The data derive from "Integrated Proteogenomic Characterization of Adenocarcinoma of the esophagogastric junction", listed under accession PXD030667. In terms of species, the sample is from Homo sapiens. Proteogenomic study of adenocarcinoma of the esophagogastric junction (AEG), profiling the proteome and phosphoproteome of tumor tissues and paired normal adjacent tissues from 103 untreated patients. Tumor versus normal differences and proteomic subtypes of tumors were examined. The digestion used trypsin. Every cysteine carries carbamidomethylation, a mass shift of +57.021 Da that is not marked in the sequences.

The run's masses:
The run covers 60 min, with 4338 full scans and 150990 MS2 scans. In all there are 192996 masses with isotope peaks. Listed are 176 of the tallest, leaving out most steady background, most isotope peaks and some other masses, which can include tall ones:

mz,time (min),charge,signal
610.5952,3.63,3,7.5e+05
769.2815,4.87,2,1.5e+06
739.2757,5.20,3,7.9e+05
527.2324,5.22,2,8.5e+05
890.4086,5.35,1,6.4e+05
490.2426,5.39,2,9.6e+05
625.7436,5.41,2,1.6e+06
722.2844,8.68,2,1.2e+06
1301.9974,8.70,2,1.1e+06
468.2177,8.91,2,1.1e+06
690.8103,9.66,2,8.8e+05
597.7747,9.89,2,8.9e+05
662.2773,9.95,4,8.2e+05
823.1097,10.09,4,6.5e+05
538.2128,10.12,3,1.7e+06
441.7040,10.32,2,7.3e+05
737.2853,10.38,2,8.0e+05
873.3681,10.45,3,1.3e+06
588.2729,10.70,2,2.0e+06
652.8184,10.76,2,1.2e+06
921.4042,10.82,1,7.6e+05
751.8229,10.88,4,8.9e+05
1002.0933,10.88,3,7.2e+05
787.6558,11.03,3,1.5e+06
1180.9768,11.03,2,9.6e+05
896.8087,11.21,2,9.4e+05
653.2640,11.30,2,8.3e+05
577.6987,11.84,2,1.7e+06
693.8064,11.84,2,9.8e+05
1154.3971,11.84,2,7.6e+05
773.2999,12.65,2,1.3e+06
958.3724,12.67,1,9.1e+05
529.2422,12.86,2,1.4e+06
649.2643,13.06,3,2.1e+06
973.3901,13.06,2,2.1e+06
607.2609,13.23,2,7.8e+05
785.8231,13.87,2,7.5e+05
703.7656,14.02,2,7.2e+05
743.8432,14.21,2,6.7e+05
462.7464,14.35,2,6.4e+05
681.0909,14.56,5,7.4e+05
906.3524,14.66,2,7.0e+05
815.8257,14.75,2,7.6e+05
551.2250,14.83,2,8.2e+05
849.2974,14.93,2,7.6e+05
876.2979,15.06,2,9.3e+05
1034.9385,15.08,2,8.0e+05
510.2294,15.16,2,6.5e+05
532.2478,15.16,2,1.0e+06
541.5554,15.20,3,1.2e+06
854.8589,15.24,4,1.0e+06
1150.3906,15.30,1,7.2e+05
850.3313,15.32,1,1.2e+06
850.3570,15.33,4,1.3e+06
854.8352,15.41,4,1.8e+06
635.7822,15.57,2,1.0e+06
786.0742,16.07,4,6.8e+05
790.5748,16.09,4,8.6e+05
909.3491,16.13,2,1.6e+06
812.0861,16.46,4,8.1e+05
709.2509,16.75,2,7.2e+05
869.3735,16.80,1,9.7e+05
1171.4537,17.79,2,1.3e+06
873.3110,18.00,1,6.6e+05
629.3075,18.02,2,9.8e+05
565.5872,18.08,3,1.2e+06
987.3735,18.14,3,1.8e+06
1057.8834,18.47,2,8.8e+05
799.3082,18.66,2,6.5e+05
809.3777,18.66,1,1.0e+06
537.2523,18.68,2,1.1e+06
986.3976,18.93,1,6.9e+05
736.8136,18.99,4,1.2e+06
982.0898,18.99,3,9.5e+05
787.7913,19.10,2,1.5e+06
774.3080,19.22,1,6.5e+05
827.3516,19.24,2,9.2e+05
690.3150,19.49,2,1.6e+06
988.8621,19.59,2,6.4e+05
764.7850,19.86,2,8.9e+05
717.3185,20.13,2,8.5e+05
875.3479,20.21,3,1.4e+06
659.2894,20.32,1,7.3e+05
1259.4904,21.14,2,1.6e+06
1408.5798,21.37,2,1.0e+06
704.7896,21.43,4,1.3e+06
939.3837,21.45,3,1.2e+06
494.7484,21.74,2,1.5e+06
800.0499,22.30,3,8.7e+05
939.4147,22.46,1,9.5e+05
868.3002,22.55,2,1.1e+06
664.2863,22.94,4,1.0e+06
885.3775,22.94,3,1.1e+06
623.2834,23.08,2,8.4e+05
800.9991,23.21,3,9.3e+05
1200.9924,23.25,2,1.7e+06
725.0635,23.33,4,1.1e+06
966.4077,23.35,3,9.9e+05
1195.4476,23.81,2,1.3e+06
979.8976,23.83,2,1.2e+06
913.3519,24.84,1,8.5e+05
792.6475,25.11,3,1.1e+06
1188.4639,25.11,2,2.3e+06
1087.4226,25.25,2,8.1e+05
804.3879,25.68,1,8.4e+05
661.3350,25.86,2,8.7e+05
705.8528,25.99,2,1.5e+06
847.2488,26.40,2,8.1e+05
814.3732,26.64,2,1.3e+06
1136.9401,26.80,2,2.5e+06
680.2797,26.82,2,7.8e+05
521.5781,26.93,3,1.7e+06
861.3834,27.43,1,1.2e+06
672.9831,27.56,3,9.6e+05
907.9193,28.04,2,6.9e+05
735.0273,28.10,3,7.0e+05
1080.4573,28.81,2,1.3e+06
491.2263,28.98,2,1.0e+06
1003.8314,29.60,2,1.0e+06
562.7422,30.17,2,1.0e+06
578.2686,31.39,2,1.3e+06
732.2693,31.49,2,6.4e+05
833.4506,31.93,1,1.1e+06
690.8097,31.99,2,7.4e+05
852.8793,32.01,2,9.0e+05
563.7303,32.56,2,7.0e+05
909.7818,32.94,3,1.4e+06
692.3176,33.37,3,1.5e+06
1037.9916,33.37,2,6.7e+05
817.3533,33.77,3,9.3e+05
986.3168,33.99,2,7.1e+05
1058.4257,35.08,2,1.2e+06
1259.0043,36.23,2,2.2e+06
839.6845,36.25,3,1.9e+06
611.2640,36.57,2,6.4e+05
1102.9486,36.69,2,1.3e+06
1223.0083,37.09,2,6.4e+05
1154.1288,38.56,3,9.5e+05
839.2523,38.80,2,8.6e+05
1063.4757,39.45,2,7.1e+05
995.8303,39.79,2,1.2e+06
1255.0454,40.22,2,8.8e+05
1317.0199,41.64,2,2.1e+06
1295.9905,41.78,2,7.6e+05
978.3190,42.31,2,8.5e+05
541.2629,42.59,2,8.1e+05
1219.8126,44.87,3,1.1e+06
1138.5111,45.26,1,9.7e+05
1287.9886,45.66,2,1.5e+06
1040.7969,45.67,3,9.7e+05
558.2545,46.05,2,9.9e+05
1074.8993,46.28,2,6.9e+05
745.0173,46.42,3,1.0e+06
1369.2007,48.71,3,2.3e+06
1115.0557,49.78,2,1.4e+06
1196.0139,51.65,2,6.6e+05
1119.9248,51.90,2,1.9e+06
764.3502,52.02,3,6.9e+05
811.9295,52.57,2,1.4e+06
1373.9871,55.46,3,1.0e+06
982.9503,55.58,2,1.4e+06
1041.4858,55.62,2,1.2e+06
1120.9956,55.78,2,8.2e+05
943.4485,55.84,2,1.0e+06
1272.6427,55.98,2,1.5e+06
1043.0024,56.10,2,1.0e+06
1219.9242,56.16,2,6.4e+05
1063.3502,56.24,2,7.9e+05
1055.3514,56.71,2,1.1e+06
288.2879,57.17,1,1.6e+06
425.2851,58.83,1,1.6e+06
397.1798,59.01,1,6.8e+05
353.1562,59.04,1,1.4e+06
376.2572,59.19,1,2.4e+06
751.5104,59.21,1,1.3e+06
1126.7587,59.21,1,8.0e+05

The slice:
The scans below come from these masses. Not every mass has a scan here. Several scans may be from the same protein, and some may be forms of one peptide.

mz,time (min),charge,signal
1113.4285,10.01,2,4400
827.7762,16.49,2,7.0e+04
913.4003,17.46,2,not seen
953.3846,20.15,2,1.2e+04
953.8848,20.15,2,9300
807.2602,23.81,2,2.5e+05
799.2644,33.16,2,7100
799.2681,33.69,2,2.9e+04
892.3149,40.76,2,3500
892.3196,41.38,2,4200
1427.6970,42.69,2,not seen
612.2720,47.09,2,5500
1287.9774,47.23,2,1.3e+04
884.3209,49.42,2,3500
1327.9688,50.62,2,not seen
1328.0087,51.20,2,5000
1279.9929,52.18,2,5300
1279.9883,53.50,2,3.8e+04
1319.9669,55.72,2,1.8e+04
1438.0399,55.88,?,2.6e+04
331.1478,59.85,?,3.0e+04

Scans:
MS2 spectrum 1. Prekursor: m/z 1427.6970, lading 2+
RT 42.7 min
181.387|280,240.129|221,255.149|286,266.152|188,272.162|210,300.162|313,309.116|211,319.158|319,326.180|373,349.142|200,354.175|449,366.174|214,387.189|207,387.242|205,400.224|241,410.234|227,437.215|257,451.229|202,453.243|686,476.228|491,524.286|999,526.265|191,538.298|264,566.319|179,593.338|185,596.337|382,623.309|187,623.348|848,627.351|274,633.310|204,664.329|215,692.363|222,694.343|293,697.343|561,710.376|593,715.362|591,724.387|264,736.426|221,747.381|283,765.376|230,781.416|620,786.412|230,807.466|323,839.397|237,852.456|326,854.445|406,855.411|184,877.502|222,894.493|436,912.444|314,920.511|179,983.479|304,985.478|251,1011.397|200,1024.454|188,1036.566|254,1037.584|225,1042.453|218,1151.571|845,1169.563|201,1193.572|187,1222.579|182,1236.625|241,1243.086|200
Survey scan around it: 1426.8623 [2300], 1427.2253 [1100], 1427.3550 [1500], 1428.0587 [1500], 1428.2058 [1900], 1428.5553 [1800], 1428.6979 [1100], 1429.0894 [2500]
Fragment assignments: 476.228 y(4) | 715.362 y(7) | 786.412 y(8) | 272.162 b(3) | 596.337 b(7) | 724.387 b(9) | 894.493 b(11) | 387.189 y(3)-H2O | 697.343 y(7)-H2O | 855.411 y(9)-H3PO4 | 912.444 y(10)-H3PO4 | 983.479 y(11)-H3PO4 | 1151.571 y(13)-H3PO4 | 1222.579 y(14)-H3PO4 | 354.175 internal PAGGA | 453.243 internal PAGGAV
Top hit: LASVPAGGAVAVSAAPGSAAPAAGS[+79.9663]APAAAEEK (prob. 90%)
Protein: Large ribosomal subunit protein P2 (RPLP2, P05387)

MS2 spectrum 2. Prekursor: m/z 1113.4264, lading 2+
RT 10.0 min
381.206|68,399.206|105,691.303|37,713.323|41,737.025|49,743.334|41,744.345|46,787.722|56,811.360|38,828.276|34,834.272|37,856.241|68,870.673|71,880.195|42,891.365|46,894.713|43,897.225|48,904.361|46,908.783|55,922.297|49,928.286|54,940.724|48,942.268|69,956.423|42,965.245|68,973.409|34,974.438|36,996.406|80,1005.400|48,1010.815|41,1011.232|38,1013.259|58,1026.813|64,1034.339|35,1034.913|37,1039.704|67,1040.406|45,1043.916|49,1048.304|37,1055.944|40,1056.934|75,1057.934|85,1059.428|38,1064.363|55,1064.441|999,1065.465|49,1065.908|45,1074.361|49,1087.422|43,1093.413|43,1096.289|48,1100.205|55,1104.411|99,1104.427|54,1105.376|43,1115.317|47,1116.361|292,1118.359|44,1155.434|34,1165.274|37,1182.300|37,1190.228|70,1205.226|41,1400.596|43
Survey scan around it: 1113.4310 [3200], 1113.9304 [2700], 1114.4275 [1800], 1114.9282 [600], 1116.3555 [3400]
Fragment assignments: 399.206 y(3) | 743.334 y(6) | 1005.400 y(16)^2 | 713.323 b(6) | 381.206 y(3)-H2O | 956.423 y(8)-NH3 | 996.406 y(16)-H2O^2 | 1155.434 b(10)-H3PO4 | 1064.441 p-H3PO4^2 | 1104.427 p-H2O^2
Top hit: SERENPEES[+79.9663]DTETQDHSR (prob. 60%); SERENPEESDT[+79.9663]ETQDHSR (prob. 15%); S[+79.9663]ERENPEESDTETQDHSR (prob. 10%)
Too few site-determining ions to place the modification firmly.
Protein: Oxysterol-binding protein-related protein 5 (OSBPL5, Q9H0X9)

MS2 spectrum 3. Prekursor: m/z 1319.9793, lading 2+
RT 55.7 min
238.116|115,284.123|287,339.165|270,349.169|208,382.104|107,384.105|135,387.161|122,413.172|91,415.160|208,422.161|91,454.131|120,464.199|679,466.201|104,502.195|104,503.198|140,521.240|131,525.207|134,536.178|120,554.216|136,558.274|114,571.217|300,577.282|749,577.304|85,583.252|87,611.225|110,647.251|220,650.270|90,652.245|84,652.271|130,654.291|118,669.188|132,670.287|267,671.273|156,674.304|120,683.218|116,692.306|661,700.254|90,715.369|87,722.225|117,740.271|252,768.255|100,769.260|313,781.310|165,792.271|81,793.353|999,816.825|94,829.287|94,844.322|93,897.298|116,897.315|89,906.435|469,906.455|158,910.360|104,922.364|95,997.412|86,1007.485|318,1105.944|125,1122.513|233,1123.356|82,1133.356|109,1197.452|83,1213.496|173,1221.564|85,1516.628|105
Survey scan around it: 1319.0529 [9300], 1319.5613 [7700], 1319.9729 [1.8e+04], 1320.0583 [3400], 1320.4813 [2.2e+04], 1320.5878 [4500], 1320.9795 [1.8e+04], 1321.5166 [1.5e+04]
Fragment assignments: 349.169 y(3) | 464.199 y(4) | 577.282 y(5) | 692.306 y(6) | 793.353 y(7) | 906.435 y(8) | 1007.485 y(9) | 1122.513 y(10) | 382.104 b(3) | 674.304 y(6)-H2O | 284.123 b(3)-H3PO4 | 415.160 b(4)-H3PO4 | 502.195 b(5)-H3PO4 | 669.188 b(6)-H3PO4 | 768.255 b(7)-H3PO4 | 897.298 b(8)-H3PO4
Top hit: VDS[+79.9663]MSS[+79.9663]VEEDDYDTLTDIDSDK (prob. 85%); VDSMS[+79.9663]S[+79.9663]VEEDDYDTLTDIDSDK (prob. 10%)
Too few site-determining ions to place the modification firmly.
Protein: SID1 transmembrane family member 2 (SIDT2, Q8NBJ9)

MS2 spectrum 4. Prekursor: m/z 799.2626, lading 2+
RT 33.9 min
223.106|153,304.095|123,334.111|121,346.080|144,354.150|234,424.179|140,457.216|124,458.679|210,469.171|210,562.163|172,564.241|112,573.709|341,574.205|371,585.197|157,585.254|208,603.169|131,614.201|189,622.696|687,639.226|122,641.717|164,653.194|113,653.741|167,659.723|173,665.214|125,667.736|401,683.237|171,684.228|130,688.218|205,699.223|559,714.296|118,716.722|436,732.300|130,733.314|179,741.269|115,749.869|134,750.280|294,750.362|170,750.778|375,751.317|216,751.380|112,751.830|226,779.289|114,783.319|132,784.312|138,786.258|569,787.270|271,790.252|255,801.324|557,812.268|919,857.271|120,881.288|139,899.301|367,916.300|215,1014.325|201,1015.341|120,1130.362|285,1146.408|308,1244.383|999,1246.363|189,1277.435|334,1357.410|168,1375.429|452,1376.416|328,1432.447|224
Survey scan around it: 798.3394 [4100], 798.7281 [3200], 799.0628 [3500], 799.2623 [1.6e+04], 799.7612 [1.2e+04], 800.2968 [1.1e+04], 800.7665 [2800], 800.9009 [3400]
Fragment assignments: 223.106 y(2) | 354.150 y(3) | 469.171 y(4) | 699.223 y(6) | 786.258 y(7) | 683.237 b(5) | 812.268 b(6) | 899.301 b(7) | 1014.325 b(8) | 1244.383 b(10) | 622.696 b(10)^2 | 1375.429 b(11) | 688.218 b(11)^2 | 1432.447 b(12) | 716.722 b(12)^2 | 585.254 b(5)-H3PO4 | 665.214 b(5)-H2O | 714.296 b(6)-H3PO4 | 801.324 b(7)-H3PO4 | 881.288 b(7)-H2O | 458.679 b(8)-H3PO4^2 | 1146.408 b(10)-H3PO4 | 573.709 b(10)-H3PO4^2 | 1277.435 b(11)-H3PO4 | 1357.410 b(11)-H2O | 639.226 b(11)-H3PO4^2 | 667.736 b(12)-H3PO4^2 | 750.280 p-H3PO4^2 | 790.252 p-H2O^2 | 304.095 internal DMG | 750.778 p-H3PO4^2 M+1
Top hit: KEES[+79.9663]EESDDDMGF (prob. 99%)
Protein: Large ribosomal subunit protein P2 (RPLP2, P05387) (or a close relative)

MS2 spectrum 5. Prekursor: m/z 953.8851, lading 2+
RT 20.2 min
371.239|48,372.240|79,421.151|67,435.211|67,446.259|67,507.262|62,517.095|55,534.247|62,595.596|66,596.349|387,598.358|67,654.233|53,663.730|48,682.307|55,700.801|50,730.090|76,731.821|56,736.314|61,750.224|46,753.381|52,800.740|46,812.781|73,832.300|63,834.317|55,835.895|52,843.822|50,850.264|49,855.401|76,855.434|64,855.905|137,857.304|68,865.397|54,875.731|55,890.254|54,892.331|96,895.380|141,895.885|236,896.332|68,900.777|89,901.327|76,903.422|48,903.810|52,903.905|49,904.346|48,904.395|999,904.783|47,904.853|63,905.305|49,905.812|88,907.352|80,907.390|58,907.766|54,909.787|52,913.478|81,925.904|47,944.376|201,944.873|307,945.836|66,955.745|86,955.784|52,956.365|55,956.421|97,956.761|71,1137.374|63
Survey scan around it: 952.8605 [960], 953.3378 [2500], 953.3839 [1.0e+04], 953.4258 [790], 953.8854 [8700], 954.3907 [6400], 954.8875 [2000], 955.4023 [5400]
Fragment assignments: none
Top hit: unidentified

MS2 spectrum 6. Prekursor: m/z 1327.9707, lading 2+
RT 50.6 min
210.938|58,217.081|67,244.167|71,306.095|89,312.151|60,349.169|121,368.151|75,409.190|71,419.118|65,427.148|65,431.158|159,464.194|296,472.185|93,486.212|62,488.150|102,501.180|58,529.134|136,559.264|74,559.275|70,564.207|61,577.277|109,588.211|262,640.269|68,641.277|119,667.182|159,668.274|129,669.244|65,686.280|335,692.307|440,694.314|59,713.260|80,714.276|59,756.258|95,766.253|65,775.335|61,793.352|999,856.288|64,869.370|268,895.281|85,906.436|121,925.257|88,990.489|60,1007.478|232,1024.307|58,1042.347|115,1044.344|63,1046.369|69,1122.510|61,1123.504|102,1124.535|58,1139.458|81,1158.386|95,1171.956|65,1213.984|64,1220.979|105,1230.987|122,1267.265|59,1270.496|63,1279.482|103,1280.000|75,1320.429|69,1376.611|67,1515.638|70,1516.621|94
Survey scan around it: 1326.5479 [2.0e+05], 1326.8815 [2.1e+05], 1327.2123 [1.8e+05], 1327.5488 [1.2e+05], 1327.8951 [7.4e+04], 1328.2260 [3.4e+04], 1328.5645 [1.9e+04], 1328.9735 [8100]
Compared with scan 3, the neutral mass is about 15.98 Da heavier. Recurring here: that scan's y(3), y(4), y(5), y(6), y(7), y(8), y(9) and y(10).
Fragment assignments: 349.169 y(3) | 464.194 y(4) | 577.277 y(5) | 692.307 y(6) | 793.352 y(7) | 906.436 y(8) | 1007.478 y(9) | 1122.510 y(10) | 1515.638 y(13) | 529.134 b(4) | 559.275 y(5)-H2O | 775.335 y(7)-H2O | 431.158 b(4)-H3PO4 | 1042.347 b(9)-H3PO4 | 217.081 internal DT
Top hit: VDS[+79.9663]M[+15.9949]SS[+79.9663]VEEDDYDTLTDIDSDK (prob. 50%); VDS[+79.9663]M[+15.9949]S[+79.9663]SVEEDDYDTLTDIDSDK (prob. 30%); VDSM[+15.9949]S[+79.9663]S[+79.9663]VEEDDYDTLTDIDSDK (prob. 15%)
Too few site-determining ions to place the modification firmly.
Protein: SID1 transmembrane family member 2 (SIDT2, Q8NBJ9)

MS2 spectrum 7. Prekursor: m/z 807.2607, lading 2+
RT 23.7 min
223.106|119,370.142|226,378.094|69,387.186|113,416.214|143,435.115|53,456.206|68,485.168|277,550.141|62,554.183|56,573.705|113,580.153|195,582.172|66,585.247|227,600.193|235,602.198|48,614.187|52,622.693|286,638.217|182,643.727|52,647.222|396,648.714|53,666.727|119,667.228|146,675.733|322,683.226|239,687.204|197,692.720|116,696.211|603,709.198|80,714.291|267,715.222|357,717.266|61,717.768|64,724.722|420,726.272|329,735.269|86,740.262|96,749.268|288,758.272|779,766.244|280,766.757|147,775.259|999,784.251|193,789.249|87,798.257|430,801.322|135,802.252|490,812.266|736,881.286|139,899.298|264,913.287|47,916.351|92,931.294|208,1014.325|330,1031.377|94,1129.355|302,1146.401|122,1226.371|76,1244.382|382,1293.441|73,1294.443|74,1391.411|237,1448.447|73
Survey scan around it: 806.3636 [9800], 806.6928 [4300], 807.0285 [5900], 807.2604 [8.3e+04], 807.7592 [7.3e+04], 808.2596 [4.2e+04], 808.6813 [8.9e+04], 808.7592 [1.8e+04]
Against scan 4, the neutral mass is about 16.00 Da heavier. Shared peaks include scan 4's b(5), b(6), b(7), b(8), b(10), b(10)^2 and y(2). Moved by the same mass, divided by the ion's charge: that scan's b(11) to 1391.411, b(11)^2 to 696.211, b(12) to 1448.447, b(12)^2 to 724.722, y(3) to 370.142.
Fragment assignments: 223.106 y(2) | 370.142 y(3) | 485.168 y(4) | 600.193 y(5) | 715.222 y(6) | 802.252 y(7) | 931.294 y(8) | 387.186 b(3) | 554.183 b(4) | 683.226 b(5) | 812.266 b(6) | 899.298 b(7) | 1014.325 b(8) | 1129.355 b(9) | 1244.382 b(10) | 622.693 b(10)^2 | 1391.411 b(11) | 696.211 b(11)^2 | 1448.447 b(12) | 724.722 b(12)^2 | 913.287 y(8)-H2O | 456.206 b(4)-H3PO4 | 585.247 b(5)-H3PO4 | 714.291 b(6)-H3PO4 | 801.322 b(7)-H3PO4 | 881.286 b(7)-H2O | 916.351 b(8)-H3PO4 | 1031.377 b(9)-H3PO4 | 1146.401 b(10)-H3PO4 | 1226.371 b(10)-H2O | 573.705 b(10)-H3PO4^2 | 1293.441 b(11)-H3PO4 | 647.222 b(11)-H3PO4^2 | 687.204 b(11)-H2O^2 | 675.733 b(12)-H3PO4^2 | 758.272 p-H3PO4^2 | 775.259 p-CH4SO^2 | 798.257 p-H2O^2 | 378.094 internal DDM[+15.9949] | 435.115 internal DDM[+15.9949]G | 1294.443 b(11)-H3PO4 M+1
Top hit: KEES[+79.9663]EESDDDM[+15.9949]GF (prob. 99%)
Protein: Large ribosomal subunit protein P2 (RPLP2, P05387) (or a close relative)

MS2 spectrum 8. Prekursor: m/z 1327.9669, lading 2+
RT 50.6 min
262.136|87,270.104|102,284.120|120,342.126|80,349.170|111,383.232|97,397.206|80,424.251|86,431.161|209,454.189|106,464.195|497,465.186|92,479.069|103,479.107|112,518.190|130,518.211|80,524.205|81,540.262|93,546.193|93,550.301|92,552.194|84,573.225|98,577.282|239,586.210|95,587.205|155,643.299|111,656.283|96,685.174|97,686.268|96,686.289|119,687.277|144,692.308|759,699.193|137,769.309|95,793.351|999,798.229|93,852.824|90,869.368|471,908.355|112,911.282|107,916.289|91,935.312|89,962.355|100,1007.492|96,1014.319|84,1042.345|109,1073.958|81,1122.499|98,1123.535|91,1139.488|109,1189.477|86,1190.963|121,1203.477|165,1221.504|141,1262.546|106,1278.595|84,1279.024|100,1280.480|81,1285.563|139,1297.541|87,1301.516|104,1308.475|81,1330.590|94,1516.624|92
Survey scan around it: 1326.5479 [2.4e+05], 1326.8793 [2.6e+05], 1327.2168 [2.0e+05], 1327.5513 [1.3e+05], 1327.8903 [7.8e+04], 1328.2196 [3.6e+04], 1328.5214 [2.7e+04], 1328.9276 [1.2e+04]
Relative to scan 3, this peptide measures about 15.98 Da heavier. Shared peaks include scan 3's y(3), y(4), y(5), y(6), y(7), y(9) and y(10).
Fragment assignments: 262.136 y(2) | 349.170 y(3) | 464.195 y(4) | 577.282 y(5) | 692.308 y(6) | 793.351 y(7) | 1007.492 y(9) | 1122.499 y(10) | 1285.563 y(11) | 643.299 y(11)^2 | 284.120 b(3)-H3PO4 | 431.161 b(4)-H3PO4 | 518.190 b(5)-H3PO4 | 685.174 b(6)-H3PO4 | 1042.345 b(9)-H3PO4
Top hit: VDS[+79.9663]M[+15.9949]SS[+79.9663]VEEDDYDTLTDIDSDK (prob. 65%); VDSM[+15.9949]S[+79.9663]S[+79.9663]VEEDDYDTLTDIDSDK (prob. 25%); VDS[+79.9663]M[+15.9949]S[+79.9663]SVEEDDYDTLTDIDSDK (prob. 5%)
Too few site-determining ions to place the modification firmly.
Protein: SID1 transmembrane family member 2 (SIDT2, Q8NBJ9)

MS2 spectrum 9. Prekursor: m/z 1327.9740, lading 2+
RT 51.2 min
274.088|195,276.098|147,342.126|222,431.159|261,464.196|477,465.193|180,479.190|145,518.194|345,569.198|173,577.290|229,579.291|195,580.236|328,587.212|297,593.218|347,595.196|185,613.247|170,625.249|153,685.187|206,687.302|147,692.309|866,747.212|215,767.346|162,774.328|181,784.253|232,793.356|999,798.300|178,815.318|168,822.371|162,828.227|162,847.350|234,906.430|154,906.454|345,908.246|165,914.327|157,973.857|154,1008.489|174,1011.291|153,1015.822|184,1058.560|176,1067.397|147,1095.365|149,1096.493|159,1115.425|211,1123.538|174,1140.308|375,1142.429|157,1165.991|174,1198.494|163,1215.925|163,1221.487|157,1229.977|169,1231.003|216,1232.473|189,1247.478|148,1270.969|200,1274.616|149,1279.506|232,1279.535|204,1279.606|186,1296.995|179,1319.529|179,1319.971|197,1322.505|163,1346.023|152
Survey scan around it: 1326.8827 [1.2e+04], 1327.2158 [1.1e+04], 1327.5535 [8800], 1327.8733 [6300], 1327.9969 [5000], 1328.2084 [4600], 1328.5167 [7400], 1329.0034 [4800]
Fragment assignments: 464.196 y(4) | 577.290 y(5) | 692.309 y(6) | 793.356 y(7) | 906.430 y(8) | 1011.291 b(8) | 1140.308 b(9) | 1095.365 y(18)-NH3^2 | 431.159 b(4)-H2O | 518.194 b(5)-H3PO4 | 685.187 b(6)-H3PO4 | 784.253 b(7)-H3PO4
Top hit: VDSM[+15.9949]S[+79.9663]S[+79.9663]VEEDDYDTLTDIDSDK (prob. 30%); VDS[+79.9663]M[+15.9949]SS[+79.9663]VEEDDYDTLTDIDSDK (prob. 30%); VDS[+79.9663]M[+15.9949]S[+79.9663]SVEEDDYDTLTDIDSDK (prob. 5%); VDSM[+15.9949]S[+79.9663]SVEEDDY[+79.9663]DTLTDIDSDK (prob. 5%)
Too few site-determining ions to place the modification firmly.
Protein: SID1 transmembrane family member 2 (SIDT2, Q8NBJ9), if the peptide is right

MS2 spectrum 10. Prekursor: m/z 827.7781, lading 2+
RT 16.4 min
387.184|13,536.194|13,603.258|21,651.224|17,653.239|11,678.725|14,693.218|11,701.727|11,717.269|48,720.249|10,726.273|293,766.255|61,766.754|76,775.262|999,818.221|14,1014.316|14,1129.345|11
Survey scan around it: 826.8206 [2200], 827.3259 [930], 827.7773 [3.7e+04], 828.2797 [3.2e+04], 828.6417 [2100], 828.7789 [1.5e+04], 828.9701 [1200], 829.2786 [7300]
Relative to scan 7, the neutral mass is about 41.03 Da heavier. Recurring here: that scan's b(3), b(8) and b(9).
Fragment assignments: 387.184 b(3) | 603.258 b(5) | 1014.316 b(8) | 1129.345 b(9)
Top hit: KEESEES[+79.9663]DDDMGFG (prob. 55%); KEES[+79.9663]EESDDDMGFG (prob. 10%)
Too few site-determining ions to place the modification firmly.
Protein: Large ribosomal subunit protein P2 (RPLP2, P05387) (or a close relative), if the peptide is right

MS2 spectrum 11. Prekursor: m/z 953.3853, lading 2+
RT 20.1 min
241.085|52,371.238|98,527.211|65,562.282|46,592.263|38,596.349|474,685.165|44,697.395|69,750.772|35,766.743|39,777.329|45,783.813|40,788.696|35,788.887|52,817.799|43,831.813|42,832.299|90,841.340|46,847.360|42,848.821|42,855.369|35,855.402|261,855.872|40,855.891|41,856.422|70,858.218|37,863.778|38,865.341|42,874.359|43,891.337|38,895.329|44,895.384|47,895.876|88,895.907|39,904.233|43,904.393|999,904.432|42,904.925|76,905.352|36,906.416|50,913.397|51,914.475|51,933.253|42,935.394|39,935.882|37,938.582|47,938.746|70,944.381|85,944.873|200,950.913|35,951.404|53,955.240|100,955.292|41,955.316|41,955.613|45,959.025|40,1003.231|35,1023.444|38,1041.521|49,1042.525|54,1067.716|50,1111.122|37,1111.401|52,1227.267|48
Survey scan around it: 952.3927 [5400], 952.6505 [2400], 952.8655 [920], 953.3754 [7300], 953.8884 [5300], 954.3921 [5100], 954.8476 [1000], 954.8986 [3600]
Fragment assignments: 371.238 y(3) | 596.349 y(6) | 697.395 y(7) | 1041.521 y(10) | 895.329 b(8)-H3PO4 | 1111.401 b(10)-H3PO4 | 904.393 p-H3PO4^2 | 944.381 p-H2O^2 | 944.873 p-NH3^2 | 1042.525 y(10) M+1
Top hit: KTES[+79.9663]GS[+79.9663]DQSETPGAPVR (prob. 40%); KT[+79.9663]ESGS[+79.9663]DQSETPGAPVR (prob. 25%); KT[+79.9663]ES[+79.9663]GSDQSETPGAPVR (prob. 10%)
Too few site-determining ions to place the modification firmly.
Protein: Oxysterol-binding protein-related protein 5 (OSBPL5, Q9H0X9), if the peptide is right

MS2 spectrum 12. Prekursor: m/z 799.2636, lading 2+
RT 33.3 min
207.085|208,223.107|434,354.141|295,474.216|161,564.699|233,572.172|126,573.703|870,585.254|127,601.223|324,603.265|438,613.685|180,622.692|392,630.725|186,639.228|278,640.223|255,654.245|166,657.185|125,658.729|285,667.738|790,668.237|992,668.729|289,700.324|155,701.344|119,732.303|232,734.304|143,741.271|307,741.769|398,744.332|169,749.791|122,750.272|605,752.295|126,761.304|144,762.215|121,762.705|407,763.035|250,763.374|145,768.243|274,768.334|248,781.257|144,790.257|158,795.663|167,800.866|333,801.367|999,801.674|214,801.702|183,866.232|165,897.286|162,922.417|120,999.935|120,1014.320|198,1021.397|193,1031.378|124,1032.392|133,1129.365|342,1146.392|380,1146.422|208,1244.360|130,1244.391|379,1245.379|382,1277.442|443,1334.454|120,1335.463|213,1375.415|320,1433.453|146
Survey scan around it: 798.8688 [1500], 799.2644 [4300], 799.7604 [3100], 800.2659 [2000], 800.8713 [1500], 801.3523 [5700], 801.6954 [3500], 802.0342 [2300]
Same precursor as scan 4. A modification may sit on another residue here, which would move the fragments between the two sites. The peaks in common include that scan's b(8), b(10), b(10)^2, b(11) and y(2).
Fragment assignments: 223.107 y(2) | 866.232 y(7) | 474.216 b(4) | 603.265 b(5) | 732.303 b(6) | 1014.320 b(8) | 1129.365 b(9) | 1244.391 b(10) | 622.692 b(10)^2 | 1375.415 b(11) | 768.243 y(7)-H3PO4 | 897.286 y(8)-H3PO4 | 585.254 b(5)-H2O | 1031.378 b(9)-H3PO4 | 1146.392 b(10)-H3PO4 | 573.703 b(10)-H3PO4^2 | 613.685 b(10)-H2O^2 | 1277.442 b(11)-H3PO4 | 639.228 b(11)-H3PO4^2 | 1334.454 b(12)-H3PO4 | 667.738 b(12)-H3PO4^2 | 750.272 p-H3PO4^2 | 790.257 p-H2O^2 | 668.237 b(12)-H3PO4^2 M+1
Top hit: KEESEES[+79.9663]DDDMGF (prob. 99%)
Protein: Large ribosomal subunit protein P2 (RPLP2, P05387) (or a close relative)

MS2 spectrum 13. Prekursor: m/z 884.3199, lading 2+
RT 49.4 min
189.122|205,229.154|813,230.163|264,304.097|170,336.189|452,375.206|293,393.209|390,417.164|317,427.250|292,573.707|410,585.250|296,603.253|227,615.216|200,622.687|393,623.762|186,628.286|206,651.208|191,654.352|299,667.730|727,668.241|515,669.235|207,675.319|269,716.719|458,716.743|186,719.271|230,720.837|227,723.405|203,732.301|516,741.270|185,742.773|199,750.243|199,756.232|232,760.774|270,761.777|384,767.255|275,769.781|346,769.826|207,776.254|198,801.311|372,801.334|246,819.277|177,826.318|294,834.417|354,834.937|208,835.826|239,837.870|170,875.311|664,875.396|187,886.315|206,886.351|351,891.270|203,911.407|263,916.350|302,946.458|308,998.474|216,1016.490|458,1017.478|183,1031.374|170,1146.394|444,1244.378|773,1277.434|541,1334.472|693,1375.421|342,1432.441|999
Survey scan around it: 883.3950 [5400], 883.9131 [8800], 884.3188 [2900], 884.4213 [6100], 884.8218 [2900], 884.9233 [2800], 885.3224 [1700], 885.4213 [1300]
Relative to scan 12, the neutral mass is about 170.11 Da heavier. The peaks in common include that scan's b(5), b(6), b(10), b(10)^2 and b(11). Moved by the same mass: that scan's y(2) to 393.209 (y(4) here).
Fragment assignments: 189.122 y(2) | 336.189 y(3) | 393.209 y(4) | 603.253 b(5) | 732.301 b(6) | 1244.378 b(10) | 622.687 b(10)^2 | 1375.421 b(11) | 1432.441 b(12) | 716.719 b(12)^2 | 585.250 b(5)-H2O | 801.334 b(7)-H3PO4 | 916.350 b(8)-H3PO4 | 1031.374 b(9)-H3PO4 | 1146.394 b(10)-H3PO4 | 573.707 b(10)-H3PO4^2 | 1277.434 b(11)-H3PO4 | 1334.472 b(12)-H3PO4 | 667.730 b(12)-H3PO4^2 | 741.270 b(13)-H3PO4^2 | 769.781 b(14)-H3PO4^2 | 875.311 p-H2O^2
Top hit: KEESEES[+79.9663]DDDMGFGL (prob. 98%)
Protein: Large ribosomal subunit protein P2 (RPLP2, P05387) (or a close relative)

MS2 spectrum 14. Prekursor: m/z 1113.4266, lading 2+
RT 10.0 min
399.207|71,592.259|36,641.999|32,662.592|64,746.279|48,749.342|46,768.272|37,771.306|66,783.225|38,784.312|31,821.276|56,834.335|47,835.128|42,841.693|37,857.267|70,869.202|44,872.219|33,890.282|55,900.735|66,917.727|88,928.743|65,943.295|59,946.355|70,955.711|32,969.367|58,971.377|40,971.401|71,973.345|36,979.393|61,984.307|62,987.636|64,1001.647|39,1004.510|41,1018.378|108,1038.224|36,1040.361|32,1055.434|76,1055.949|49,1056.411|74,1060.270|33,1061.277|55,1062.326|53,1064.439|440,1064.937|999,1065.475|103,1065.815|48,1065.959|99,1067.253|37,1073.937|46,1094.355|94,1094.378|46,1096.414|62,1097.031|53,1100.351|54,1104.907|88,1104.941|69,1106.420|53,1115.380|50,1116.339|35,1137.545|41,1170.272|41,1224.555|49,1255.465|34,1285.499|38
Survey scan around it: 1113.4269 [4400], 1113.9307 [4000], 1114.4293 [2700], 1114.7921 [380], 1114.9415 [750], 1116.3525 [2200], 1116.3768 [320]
Fragment assignments: 399.207 y(3) | 1255.465 y(10) | 971.401 b(8) | 1064.439 p-H3PO4^2 | 1104.907 p-NH3^2 | 1064.937 p-H3PO4^2 M+1
Top hit: SERENPEES[+79.9663]DTETQDHSR (prob. 40%); SERENPEESDT[+79.9663]ETQDHSR (prob. 15%)
Too few site-determining ions to place the modification firmly.
Protein: Oxysterol-binding protein-related protein 5 (OSBPL5, Q9H0X9), if the peptide is right

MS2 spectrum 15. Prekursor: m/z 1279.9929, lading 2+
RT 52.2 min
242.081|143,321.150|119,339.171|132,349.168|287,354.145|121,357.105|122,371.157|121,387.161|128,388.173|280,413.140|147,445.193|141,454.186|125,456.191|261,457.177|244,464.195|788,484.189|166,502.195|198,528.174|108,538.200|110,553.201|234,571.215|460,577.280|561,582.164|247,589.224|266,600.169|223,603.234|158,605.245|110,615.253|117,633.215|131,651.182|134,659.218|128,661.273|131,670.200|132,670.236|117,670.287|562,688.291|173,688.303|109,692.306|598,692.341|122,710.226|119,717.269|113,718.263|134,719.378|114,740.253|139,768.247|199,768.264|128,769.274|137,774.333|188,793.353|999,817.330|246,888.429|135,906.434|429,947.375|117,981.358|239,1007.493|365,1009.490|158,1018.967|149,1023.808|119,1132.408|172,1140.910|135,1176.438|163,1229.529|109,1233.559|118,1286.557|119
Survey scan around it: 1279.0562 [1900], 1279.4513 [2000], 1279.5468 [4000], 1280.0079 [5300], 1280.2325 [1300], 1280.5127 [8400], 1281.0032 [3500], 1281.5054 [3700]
Fragment assignments: 349.168 y(3) | 464.195 y(4) | 577.280 y(5) | 692.306 y(6) | 793.353 y(7) | 906.434 y(8) | 1007.493 y(9) | 600.169 b(5) | 888.429 y(8)-H2O | 502.195 b(5)-H3PO4 | 582.164 b(5)-H2O | 589.224 b(6)-H3PO4 | 688.291 b(7)-H3PO4 | 768.264 b(7)-H2O | 817.330 b(8)-H3PO4 | 1176.438 b(11)-H3PO4 | 445.193 internal SVEE
Top hit: VDSMS[+79.9663]SVEEDDYDTLTDIDSDK (prob. 45%); VDS[+79.9663]MSSVEEDDYDTLTDIDSDK (prob. 45%)
Too few site-determining ions to place the modification firmly.
Protein: SID1 transmembrane family member 2 (SIDT2, Q8NBJ9)

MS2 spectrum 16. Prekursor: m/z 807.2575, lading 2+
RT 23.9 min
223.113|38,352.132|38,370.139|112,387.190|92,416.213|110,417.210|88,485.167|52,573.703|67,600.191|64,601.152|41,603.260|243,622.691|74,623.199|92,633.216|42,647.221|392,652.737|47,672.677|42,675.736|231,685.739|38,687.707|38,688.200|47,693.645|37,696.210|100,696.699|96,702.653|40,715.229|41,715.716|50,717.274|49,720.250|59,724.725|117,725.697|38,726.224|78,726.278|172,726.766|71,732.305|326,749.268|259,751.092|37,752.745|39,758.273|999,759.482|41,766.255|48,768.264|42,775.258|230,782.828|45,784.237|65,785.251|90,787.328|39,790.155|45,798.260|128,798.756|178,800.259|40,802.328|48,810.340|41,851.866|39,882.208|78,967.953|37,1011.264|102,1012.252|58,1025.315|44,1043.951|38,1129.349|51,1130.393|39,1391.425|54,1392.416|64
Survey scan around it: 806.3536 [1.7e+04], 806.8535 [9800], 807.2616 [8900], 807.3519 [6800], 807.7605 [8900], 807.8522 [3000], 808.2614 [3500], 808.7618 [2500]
The same precursor as scan 7 and at about the same time. A modification may sit on another residue here, which would move the fragments between the two sites. The peaks in common include scan 7's b(10)^2, b(11), b(11)^2, b(12)^2, y(3), y(4), y(5) and y(6).
Fragment assignments: 370.139 y(3) | 485.167 y(4) | 600.191 y(5) | 715.229 y(6) | 882.208 y(7) | 1011.264 y(8) | 387.190 b(3) | 603.260 b(5) | 732.305 b(6) | 1129.349 b(9) | 622.691 b(10)^2 | 1391.425 b(11) | 696.210 b(11)^2 | 724.725 b(12)^2 | 352.132 y(3)-H2O | 784.237 y(7)-H3PO4 | 573.703 b(10)-H3PO4^2 | 647.221 b(11)-H3PO4^2 | 687.707 b(11)-NH3^2 | 675.736 b(12)-H3PO4^2 | 715.716 b(12)-H2O^2 | 758.273 p-H3PO4^2 | 775.258 p-CH4SO^2 | 798.260 p-H2O^2 | 798.756 p-NH3^2 | 1392.416 b(11) M+1
Top hit: KEESEES[+79.9663]DDDM[+15.9949]GF (prob. 99%)
Protein: Large ribosomal subunit protein P2 (RPLP2, P05387) (or a close relative)

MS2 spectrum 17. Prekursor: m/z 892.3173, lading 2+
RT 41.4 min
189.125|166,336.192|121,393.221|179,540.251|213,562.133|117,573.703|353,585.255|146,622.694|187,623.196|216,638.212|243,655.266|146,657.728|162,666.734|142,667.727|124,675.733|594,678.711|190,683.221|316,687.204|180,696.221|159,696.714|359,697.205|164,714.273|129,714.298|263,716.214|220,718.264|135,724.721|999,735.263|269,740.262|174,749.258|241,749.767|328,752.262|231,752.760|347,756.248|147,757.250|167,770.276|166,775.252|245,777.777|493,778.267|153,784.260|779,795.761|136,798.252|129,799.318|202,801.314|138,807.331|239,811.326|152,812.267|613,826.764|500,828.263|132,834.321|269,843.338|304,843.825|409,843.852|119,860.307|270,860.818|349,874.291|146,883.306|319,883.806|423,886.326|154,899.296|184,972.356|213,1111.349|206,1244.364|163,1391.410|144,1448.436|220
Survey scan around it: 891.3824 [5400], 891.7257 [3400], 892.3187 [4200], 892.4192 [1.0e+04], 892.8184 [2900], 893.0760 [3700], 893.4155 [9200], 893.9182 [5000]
Compared with scan 13, this peptide measures about 15.99 Da heavier. Shared peaks include scan 13's b(10), b(10)^2, y(2) and y(3). Moved by the same mass, divided by the ion's charge: that scan's b(11) to 1391.410, b(12) to 1448.436, b(12)^2 to 724.721.
Fragment assignments: 189.125 y(2) | 336.192 y(3) | 393.221 y(4) | 540.251 y(5) | 655.266 y(6) | 972.356 y(9) | 683.221 b(5) | 812.267 b(6) | 899.296 b(7) | 1244.364 b(10) | 622.694 b(10)^2 | 1391.410 b(11) | 696.221 b(11)^2 | 1448.436 b(12) | 724.721 b(12)^2 | 798.252 b(13)^2 | 826.764 b(14)^2 | 585.255 b(5)-H3PO4 | 714.298 b(6)-H3PO4 | 801.314 b(7)-H3PO4 | 1111.349 b(9)-H2O | 573.703 b(10)-H3PO4^2 | 687.204 b(11)-H2O^2 | 675.733 b(12)-H3PO4^2 | 716.214 b(12)-NH3^2 | 749.258 b(13)-H3PO4^2 | 777.777 b(14)-H3PO4^2 | 843.338 p-H3PO4^2 | 883.306 p-H2O^2 | 883.806 p-NH3^2 | 623.196 b(10)^2 M+1 | 749.767 b(13)-H3PO4^2 M+1
Top hit: KEES[+79.9663]EESDDDM[+15.9949]GFGL (prob. 99%)
Protein: Large ribosomal subunit protein P2 (RPLP2, P05387) (or a close relative)

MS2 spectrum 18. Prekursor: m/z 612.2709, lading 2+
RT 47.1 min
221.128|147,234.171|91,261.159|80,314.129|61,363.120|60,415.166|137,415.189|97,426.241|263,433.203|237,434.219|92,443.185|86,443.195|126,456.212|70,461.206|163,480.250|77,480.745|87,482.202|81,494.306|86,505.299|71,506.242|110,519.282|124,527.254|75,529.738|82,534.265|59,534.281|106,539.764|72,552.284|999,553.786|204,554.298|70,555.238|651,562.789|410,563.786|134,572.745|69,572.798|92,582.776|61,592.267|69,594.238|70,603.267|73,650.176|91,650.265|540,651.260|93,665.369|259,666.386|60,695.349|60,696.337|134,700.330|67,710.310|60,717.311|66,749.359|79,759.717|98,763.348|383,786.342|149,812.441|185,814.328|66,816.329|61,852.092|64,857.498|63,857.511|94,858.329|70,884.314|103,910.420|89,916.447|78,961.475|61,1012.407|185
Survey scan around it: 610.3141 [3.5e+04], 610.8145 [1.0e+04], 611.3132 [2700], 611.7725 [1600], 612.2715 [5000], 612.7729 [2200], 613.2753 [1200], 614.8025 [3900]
Fragment assignments: 426.241 y(4) | 650.265 y(6) | 763.348 y(7) | 910.420 y(8) | 506.242 y(9)^2 | 314.129 b(3) | 461.206 b(4) | 552.284 y(6)-H3PO4 | 665.369 y(7)-H3PO4 | 812.441 y(8)-H3PO4 | 443.195 b(4)-H2O | 700.330 b(7)-H3PO4 | 603.267 p-H2O^2
Top hit: [-17.0265]-QTTFLGS[+79.9663]PGPR (prob. 99%)
Protein: Oxysterol-binding protein-related protein 5 (OSBPL5, Q9H0X9)

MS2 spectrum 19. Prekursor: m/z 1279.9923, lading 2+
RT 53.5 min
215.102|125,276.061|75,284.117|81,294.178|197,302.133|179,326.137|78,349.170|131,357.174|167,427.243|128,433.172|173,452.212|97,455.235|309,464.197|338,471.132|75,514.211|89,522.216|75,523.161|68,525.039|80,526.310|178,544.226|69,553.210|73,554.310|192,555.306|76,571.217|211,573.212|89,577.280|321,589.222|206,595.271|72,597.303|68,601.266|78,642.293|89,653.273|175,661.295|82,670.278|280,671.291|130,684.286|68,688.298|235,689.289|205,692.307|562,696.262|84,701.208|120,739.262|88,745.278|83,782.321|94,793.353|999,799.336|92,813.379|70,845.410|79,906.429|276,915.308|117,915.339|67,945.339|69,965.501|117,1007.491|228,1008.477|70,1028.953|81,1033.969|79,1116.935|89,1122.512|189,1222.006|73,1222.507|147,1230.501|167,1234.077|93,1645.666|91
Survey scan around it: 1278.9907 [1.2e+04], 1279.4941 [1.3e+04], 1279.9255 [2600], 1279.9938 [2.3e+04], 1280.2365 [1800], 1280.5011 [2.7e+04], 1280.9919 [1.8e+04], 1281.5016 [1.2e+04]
Relative to scan 3, this peptide measures about 79.97 Da lighter. Shared peaks include scan 3's y(3), y(4), y(5), y(6), y(7), y(8), y(9) and y(10). Shifted by that mass: scan 3's b(3) to 302.133.
Fragment assignments: 349.170 y(3) | 464.197 y(4) | 577.280 y(5) | 692.307 y(6) | 793.353 y(7) | 906.429 y(8) | 1007.491 y(9) | 1122.512 y(10) | 215.102 b(2) | 302.133 b(3) | 433.172 b(4) | 915.308 b(8) | 589.222 b(6)-H3PO4 | 688.298 b(7)-H3PO4 | 523.161 internal EDDY
Top hit: VDSMSS[+79.9663]VEEDDYDTLTDIDSDK (prob. 75%); VDSMS[+79.9663]SVEEDDYDTLTDIDSDK (prob. 20%)
Too few site-determining ions to place the modification firmly.
Protein: SID1 transmembrane family member 2 (SIDT2, Q8NBJ9)

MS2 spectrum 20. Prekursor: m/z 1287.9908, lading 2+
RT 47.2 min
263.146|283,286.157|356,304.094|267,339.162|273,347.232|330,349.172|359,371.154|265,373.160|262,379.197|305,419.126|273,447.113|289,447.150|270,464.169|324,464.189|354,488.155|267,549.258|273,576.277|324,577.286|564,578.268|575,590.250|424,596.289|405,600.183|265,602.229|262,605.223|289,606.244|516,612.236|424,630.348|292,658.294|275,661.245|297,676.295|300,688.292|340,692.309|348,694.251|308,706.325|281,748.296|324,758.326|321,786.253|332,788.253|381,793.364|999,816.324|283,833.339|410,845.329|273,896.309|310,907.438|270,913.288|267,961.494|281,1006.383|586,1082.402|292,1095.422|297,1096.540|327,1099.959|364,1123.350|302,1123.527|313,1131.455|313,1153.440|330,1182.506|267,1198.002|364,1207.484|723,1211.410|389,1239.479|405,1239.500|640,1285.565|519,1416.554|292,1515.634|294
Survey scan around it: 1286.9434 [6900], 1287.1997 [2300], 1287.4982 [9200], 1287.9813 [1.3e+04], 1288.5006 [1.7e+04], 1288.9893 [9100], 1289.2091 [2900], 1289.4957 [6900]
Fragment assignments: 349.172 y(3) | 577.286 y(5) | 692.309 y(6) | 793.364 y(7) | 1285.565 y(11) | 1515.634 y(13) | 758.326 y(13)^2 | 605.223 b(6)-H3PO4 | 833.339 b(8)-H3PO4 | 913.288 b(8)-H2O
Top hit: VDSM[+15.9949]SS[+79.9663]VEEDDYDTLTDIDSDK (prob. 35%); VDSM[+15.9949]S[+79.9663]SVEEDDYDTLTDIDSDK (prob. 30%); VDS[+79.9663]M[+15.9949]SSVEEDDYDTLTDIDSDK (prob. 20%)
Too few site-determining ions to place the modification firmly.
Protein: SID1 transmembrane family member 2 (SIDT2, Q8NBJ9)

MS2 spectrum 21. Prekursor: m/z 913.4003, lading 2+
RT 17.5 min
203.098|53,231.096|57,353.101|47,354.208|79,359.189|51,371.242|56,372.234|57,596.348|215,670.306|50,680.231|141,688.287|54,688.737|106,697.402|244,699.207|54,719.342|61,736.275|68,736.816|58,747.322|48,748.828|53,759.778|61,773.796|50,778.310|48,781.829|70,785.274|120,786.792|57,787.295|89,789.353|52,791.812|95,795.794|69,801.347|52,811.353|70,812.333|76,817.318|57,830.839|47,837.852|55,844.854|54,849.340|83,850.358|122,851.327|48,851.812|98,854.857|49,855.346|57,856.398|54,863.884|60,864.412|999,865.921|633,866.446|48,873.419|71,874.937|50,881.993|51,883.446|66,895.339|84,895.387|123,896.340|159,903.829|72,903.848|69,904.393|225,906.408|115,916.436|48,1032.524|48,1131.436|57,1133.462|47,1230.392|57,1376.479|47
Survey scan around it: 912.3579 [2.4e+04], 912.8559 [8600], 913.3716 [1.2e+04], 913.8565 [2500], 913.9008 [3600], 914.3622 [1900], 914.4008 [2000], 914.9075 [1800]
Fragment assignments: 371.242 y(3) | 596.348 y(6) | 697.402 y(7) | 849.340 y(16)^2 | 359.189 b(3) | 785.274 b(7) | 354.208 y(3)-NH3 | 864.412 p-H3PO4^2 | 904.393 p-H2O^2
Top hit: KTESGS[+79.9663]DQSETPGAPVR (prob. 40%); KTES[+79.9663]GSDQSETPGAPVR (prob. 35%); KTESGSDQS[+79.9663]ETPGAPVR (prob. 10%)
Too few site-determining ions to place the modification firmly.
Protein: Oxysterol-binding protein-related protein 5 (OSBPL5, Q9H0X9), if the peptide is right

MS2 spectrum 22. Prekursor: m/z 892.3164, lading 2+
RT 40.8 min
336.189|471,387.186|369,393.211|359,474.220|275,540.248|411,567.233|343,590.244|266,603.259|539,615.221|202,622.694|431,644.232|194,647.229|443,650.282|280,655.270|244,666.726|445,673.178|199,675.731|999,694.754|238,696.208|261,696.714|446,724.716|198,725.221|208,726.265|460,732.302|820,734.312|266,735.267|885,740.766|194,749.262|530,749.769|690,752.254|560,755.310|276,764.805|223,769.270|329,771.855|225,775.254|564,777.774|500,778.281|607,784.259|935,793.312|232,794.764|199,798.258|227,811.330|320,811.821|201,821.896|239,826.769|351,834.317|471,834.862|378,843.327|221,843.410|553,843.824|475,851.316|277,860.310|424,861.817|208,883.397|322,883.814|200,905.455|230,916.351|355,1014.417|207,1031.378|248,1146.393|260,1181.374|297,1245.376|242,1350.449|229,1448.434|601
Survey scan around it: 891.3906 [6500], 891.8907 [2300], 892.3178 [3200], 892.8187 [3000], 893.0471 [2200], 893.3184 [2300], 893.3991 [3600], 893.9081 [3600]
The same precursor as scan 17. A modification may sit on another residue here, which would move the fragments between the two sites. Recurring here: scan 17's b(12), b(12)^2, b(13)^2, b(14)^2, y(3), y(4), y(5) and y(6).
Fragment assignments: 336.189 y(3) | 393.211 y(4) | 540.248 y(5) | 655.270 y(6) | 1181.374 y(10) | 387.186 b(3) | 474.220 b(4) | 603.259 b(5) | 732.302 b(6) | 622.694 b(10)^2 | 696.208 b(11)^2 | 1448.434 b(12) | 724.716 b(12)^2 | 798.258 b(13)^2 | 826.769 b(14)^2 | 916.351 b(8)-H3PO4 | 1031.378 b(9)-H3PO4 | 1146.393 b(10)-H3PO4 | 647.229 b(11)-H3PO4^2 | 1350.449 b(12)-H3PO4 | 675.731 b(12)-H3PO4^2 | 749.262 b(13)-H3PO4^2 | 777.774 b(14)-H3PO4^2 | 843.327 p-H3PO4^2 | 860.310 p-CH4SO^2 | 883.814 p-NH3^2 | 725.221 b(12)^2 M+1 | 749.769 b(13)-H3PO4^2 M+1 | 778.281 b(14)-H3PO4^2 M+1
Top hit: KEESEES[+79.9663]DDDM[+15.9949]GFGL (prob. 99%)
Protein: Large ribosomal subunit protein P2 (RPLP2, P05387) (or a close relative)

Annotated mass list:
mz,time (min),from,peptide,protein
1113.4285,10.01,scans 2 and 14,SERENPEES[+79.9663]DTETQDHSR (site uncertain),OSBPL5
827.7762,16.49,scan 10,KEESEES[+79.9663]DDDMGFG (uncertain),"RPLP2 (or a close relative), if the peptide is right"
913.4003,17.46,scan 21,KTESGS[+79.9663]DQSETPGAPVR (only a guess),"OSBPL5, if the peptide is right"
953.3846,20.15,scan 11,KTES[+79.9663]GS[+79.9663]DQSETPGAPVR (only a guess),"OSBPL5, if the peptide is right"
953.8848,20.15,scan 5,no label,-
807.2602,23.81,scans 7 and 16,KEES[+79.9663]EESDDDM[+15.9949]GF,RPLP2 (or a close relative)
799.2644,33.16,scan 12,KEESEES[+79.9663]DDDMGF,RPLP2 (or a close relative)
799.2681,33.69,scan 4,KEES[+79.9663]EESDDDMGF,RPLP2 (or a close relative)
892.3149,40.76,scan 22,KEESEES[+79.9663]DDDM[+15.9949]GFGL,RPLP2 (or a close relative)
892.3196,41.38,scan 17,KEES[+79.9663]EESDDDM[+15.9949]GFGL,RPLP2 (or a close relative)
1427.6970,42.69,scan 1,LASVPAGGAVAVSAAPGSAAPAAGS[+79.9663]APAAAEEK,RPLP2
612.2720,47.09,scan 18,[-17.0265]-QTTFLGS[+79.9663]PGPR,OSBPL5
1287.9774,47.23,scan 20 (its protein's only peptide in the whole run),VDSM[+15.9949]SS[+79.9663]VEEDDYDTLTDIDSDK (site uncertain),SIDT2 (rests on one peptide)
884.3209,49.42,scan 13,KEESEES[+79.9663]DDDMGFGL,RPLP2 (or a close relative)
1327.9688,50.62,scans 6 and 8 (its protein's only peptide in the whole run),VDS[+79.9663]M[+15.9949]SS[+79.9663]VEEDDYDTLTDIDSDK (site uncertain),SIDT2 (rests on one peptide)
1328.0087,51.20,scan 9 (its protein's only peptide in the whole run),VDSM[+15.9949]S[+79.9663]S[+79.9663]VEEDDYDTLTDIDSDK (only a guess),"SIDT2, if the peptide is right (rests on one peptide)"
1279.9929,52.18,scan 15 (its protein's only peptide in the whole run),VDSMS[+79.9663]SVEEDDYDTLTDIDSDK (site uncertain),SIDT2 (rests on one peptide)
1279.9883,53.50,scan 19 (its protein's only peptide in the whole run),VDSMSS[+79.9663]VEEDDYDTLTDIDSDK (site uncertain),SIDT2 (rests on one peptide)
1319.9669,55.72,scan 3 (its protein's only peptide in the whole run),VDS[+79.9663]MSS[+79.9663]VEEDDYDTLTDIDSDK (site uncertain),SIDT2 (rests on one peptide)
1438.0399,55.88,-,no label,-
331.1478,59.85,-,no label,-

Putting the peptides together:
- Scans 1, 4, 7, 12, 13, 16, 17 and 22: 3 peptides of Large ribosomal subunit protein P2 (RPLP2, P05387). These scans cover residues 62-94 and 99-113 of its 115 residues. 2 of the peptides could also come from a close relative. Scan 10 may belong here too.
- Scans 2 and 18: 2 peptides of Oxysterol-binding protein-related protein 5 (OSBPL5, Q9H0X9). These scans cover residues 304-321 and 741-751 of its 879 residues. Scans 11, 14 and 21 may belong here too.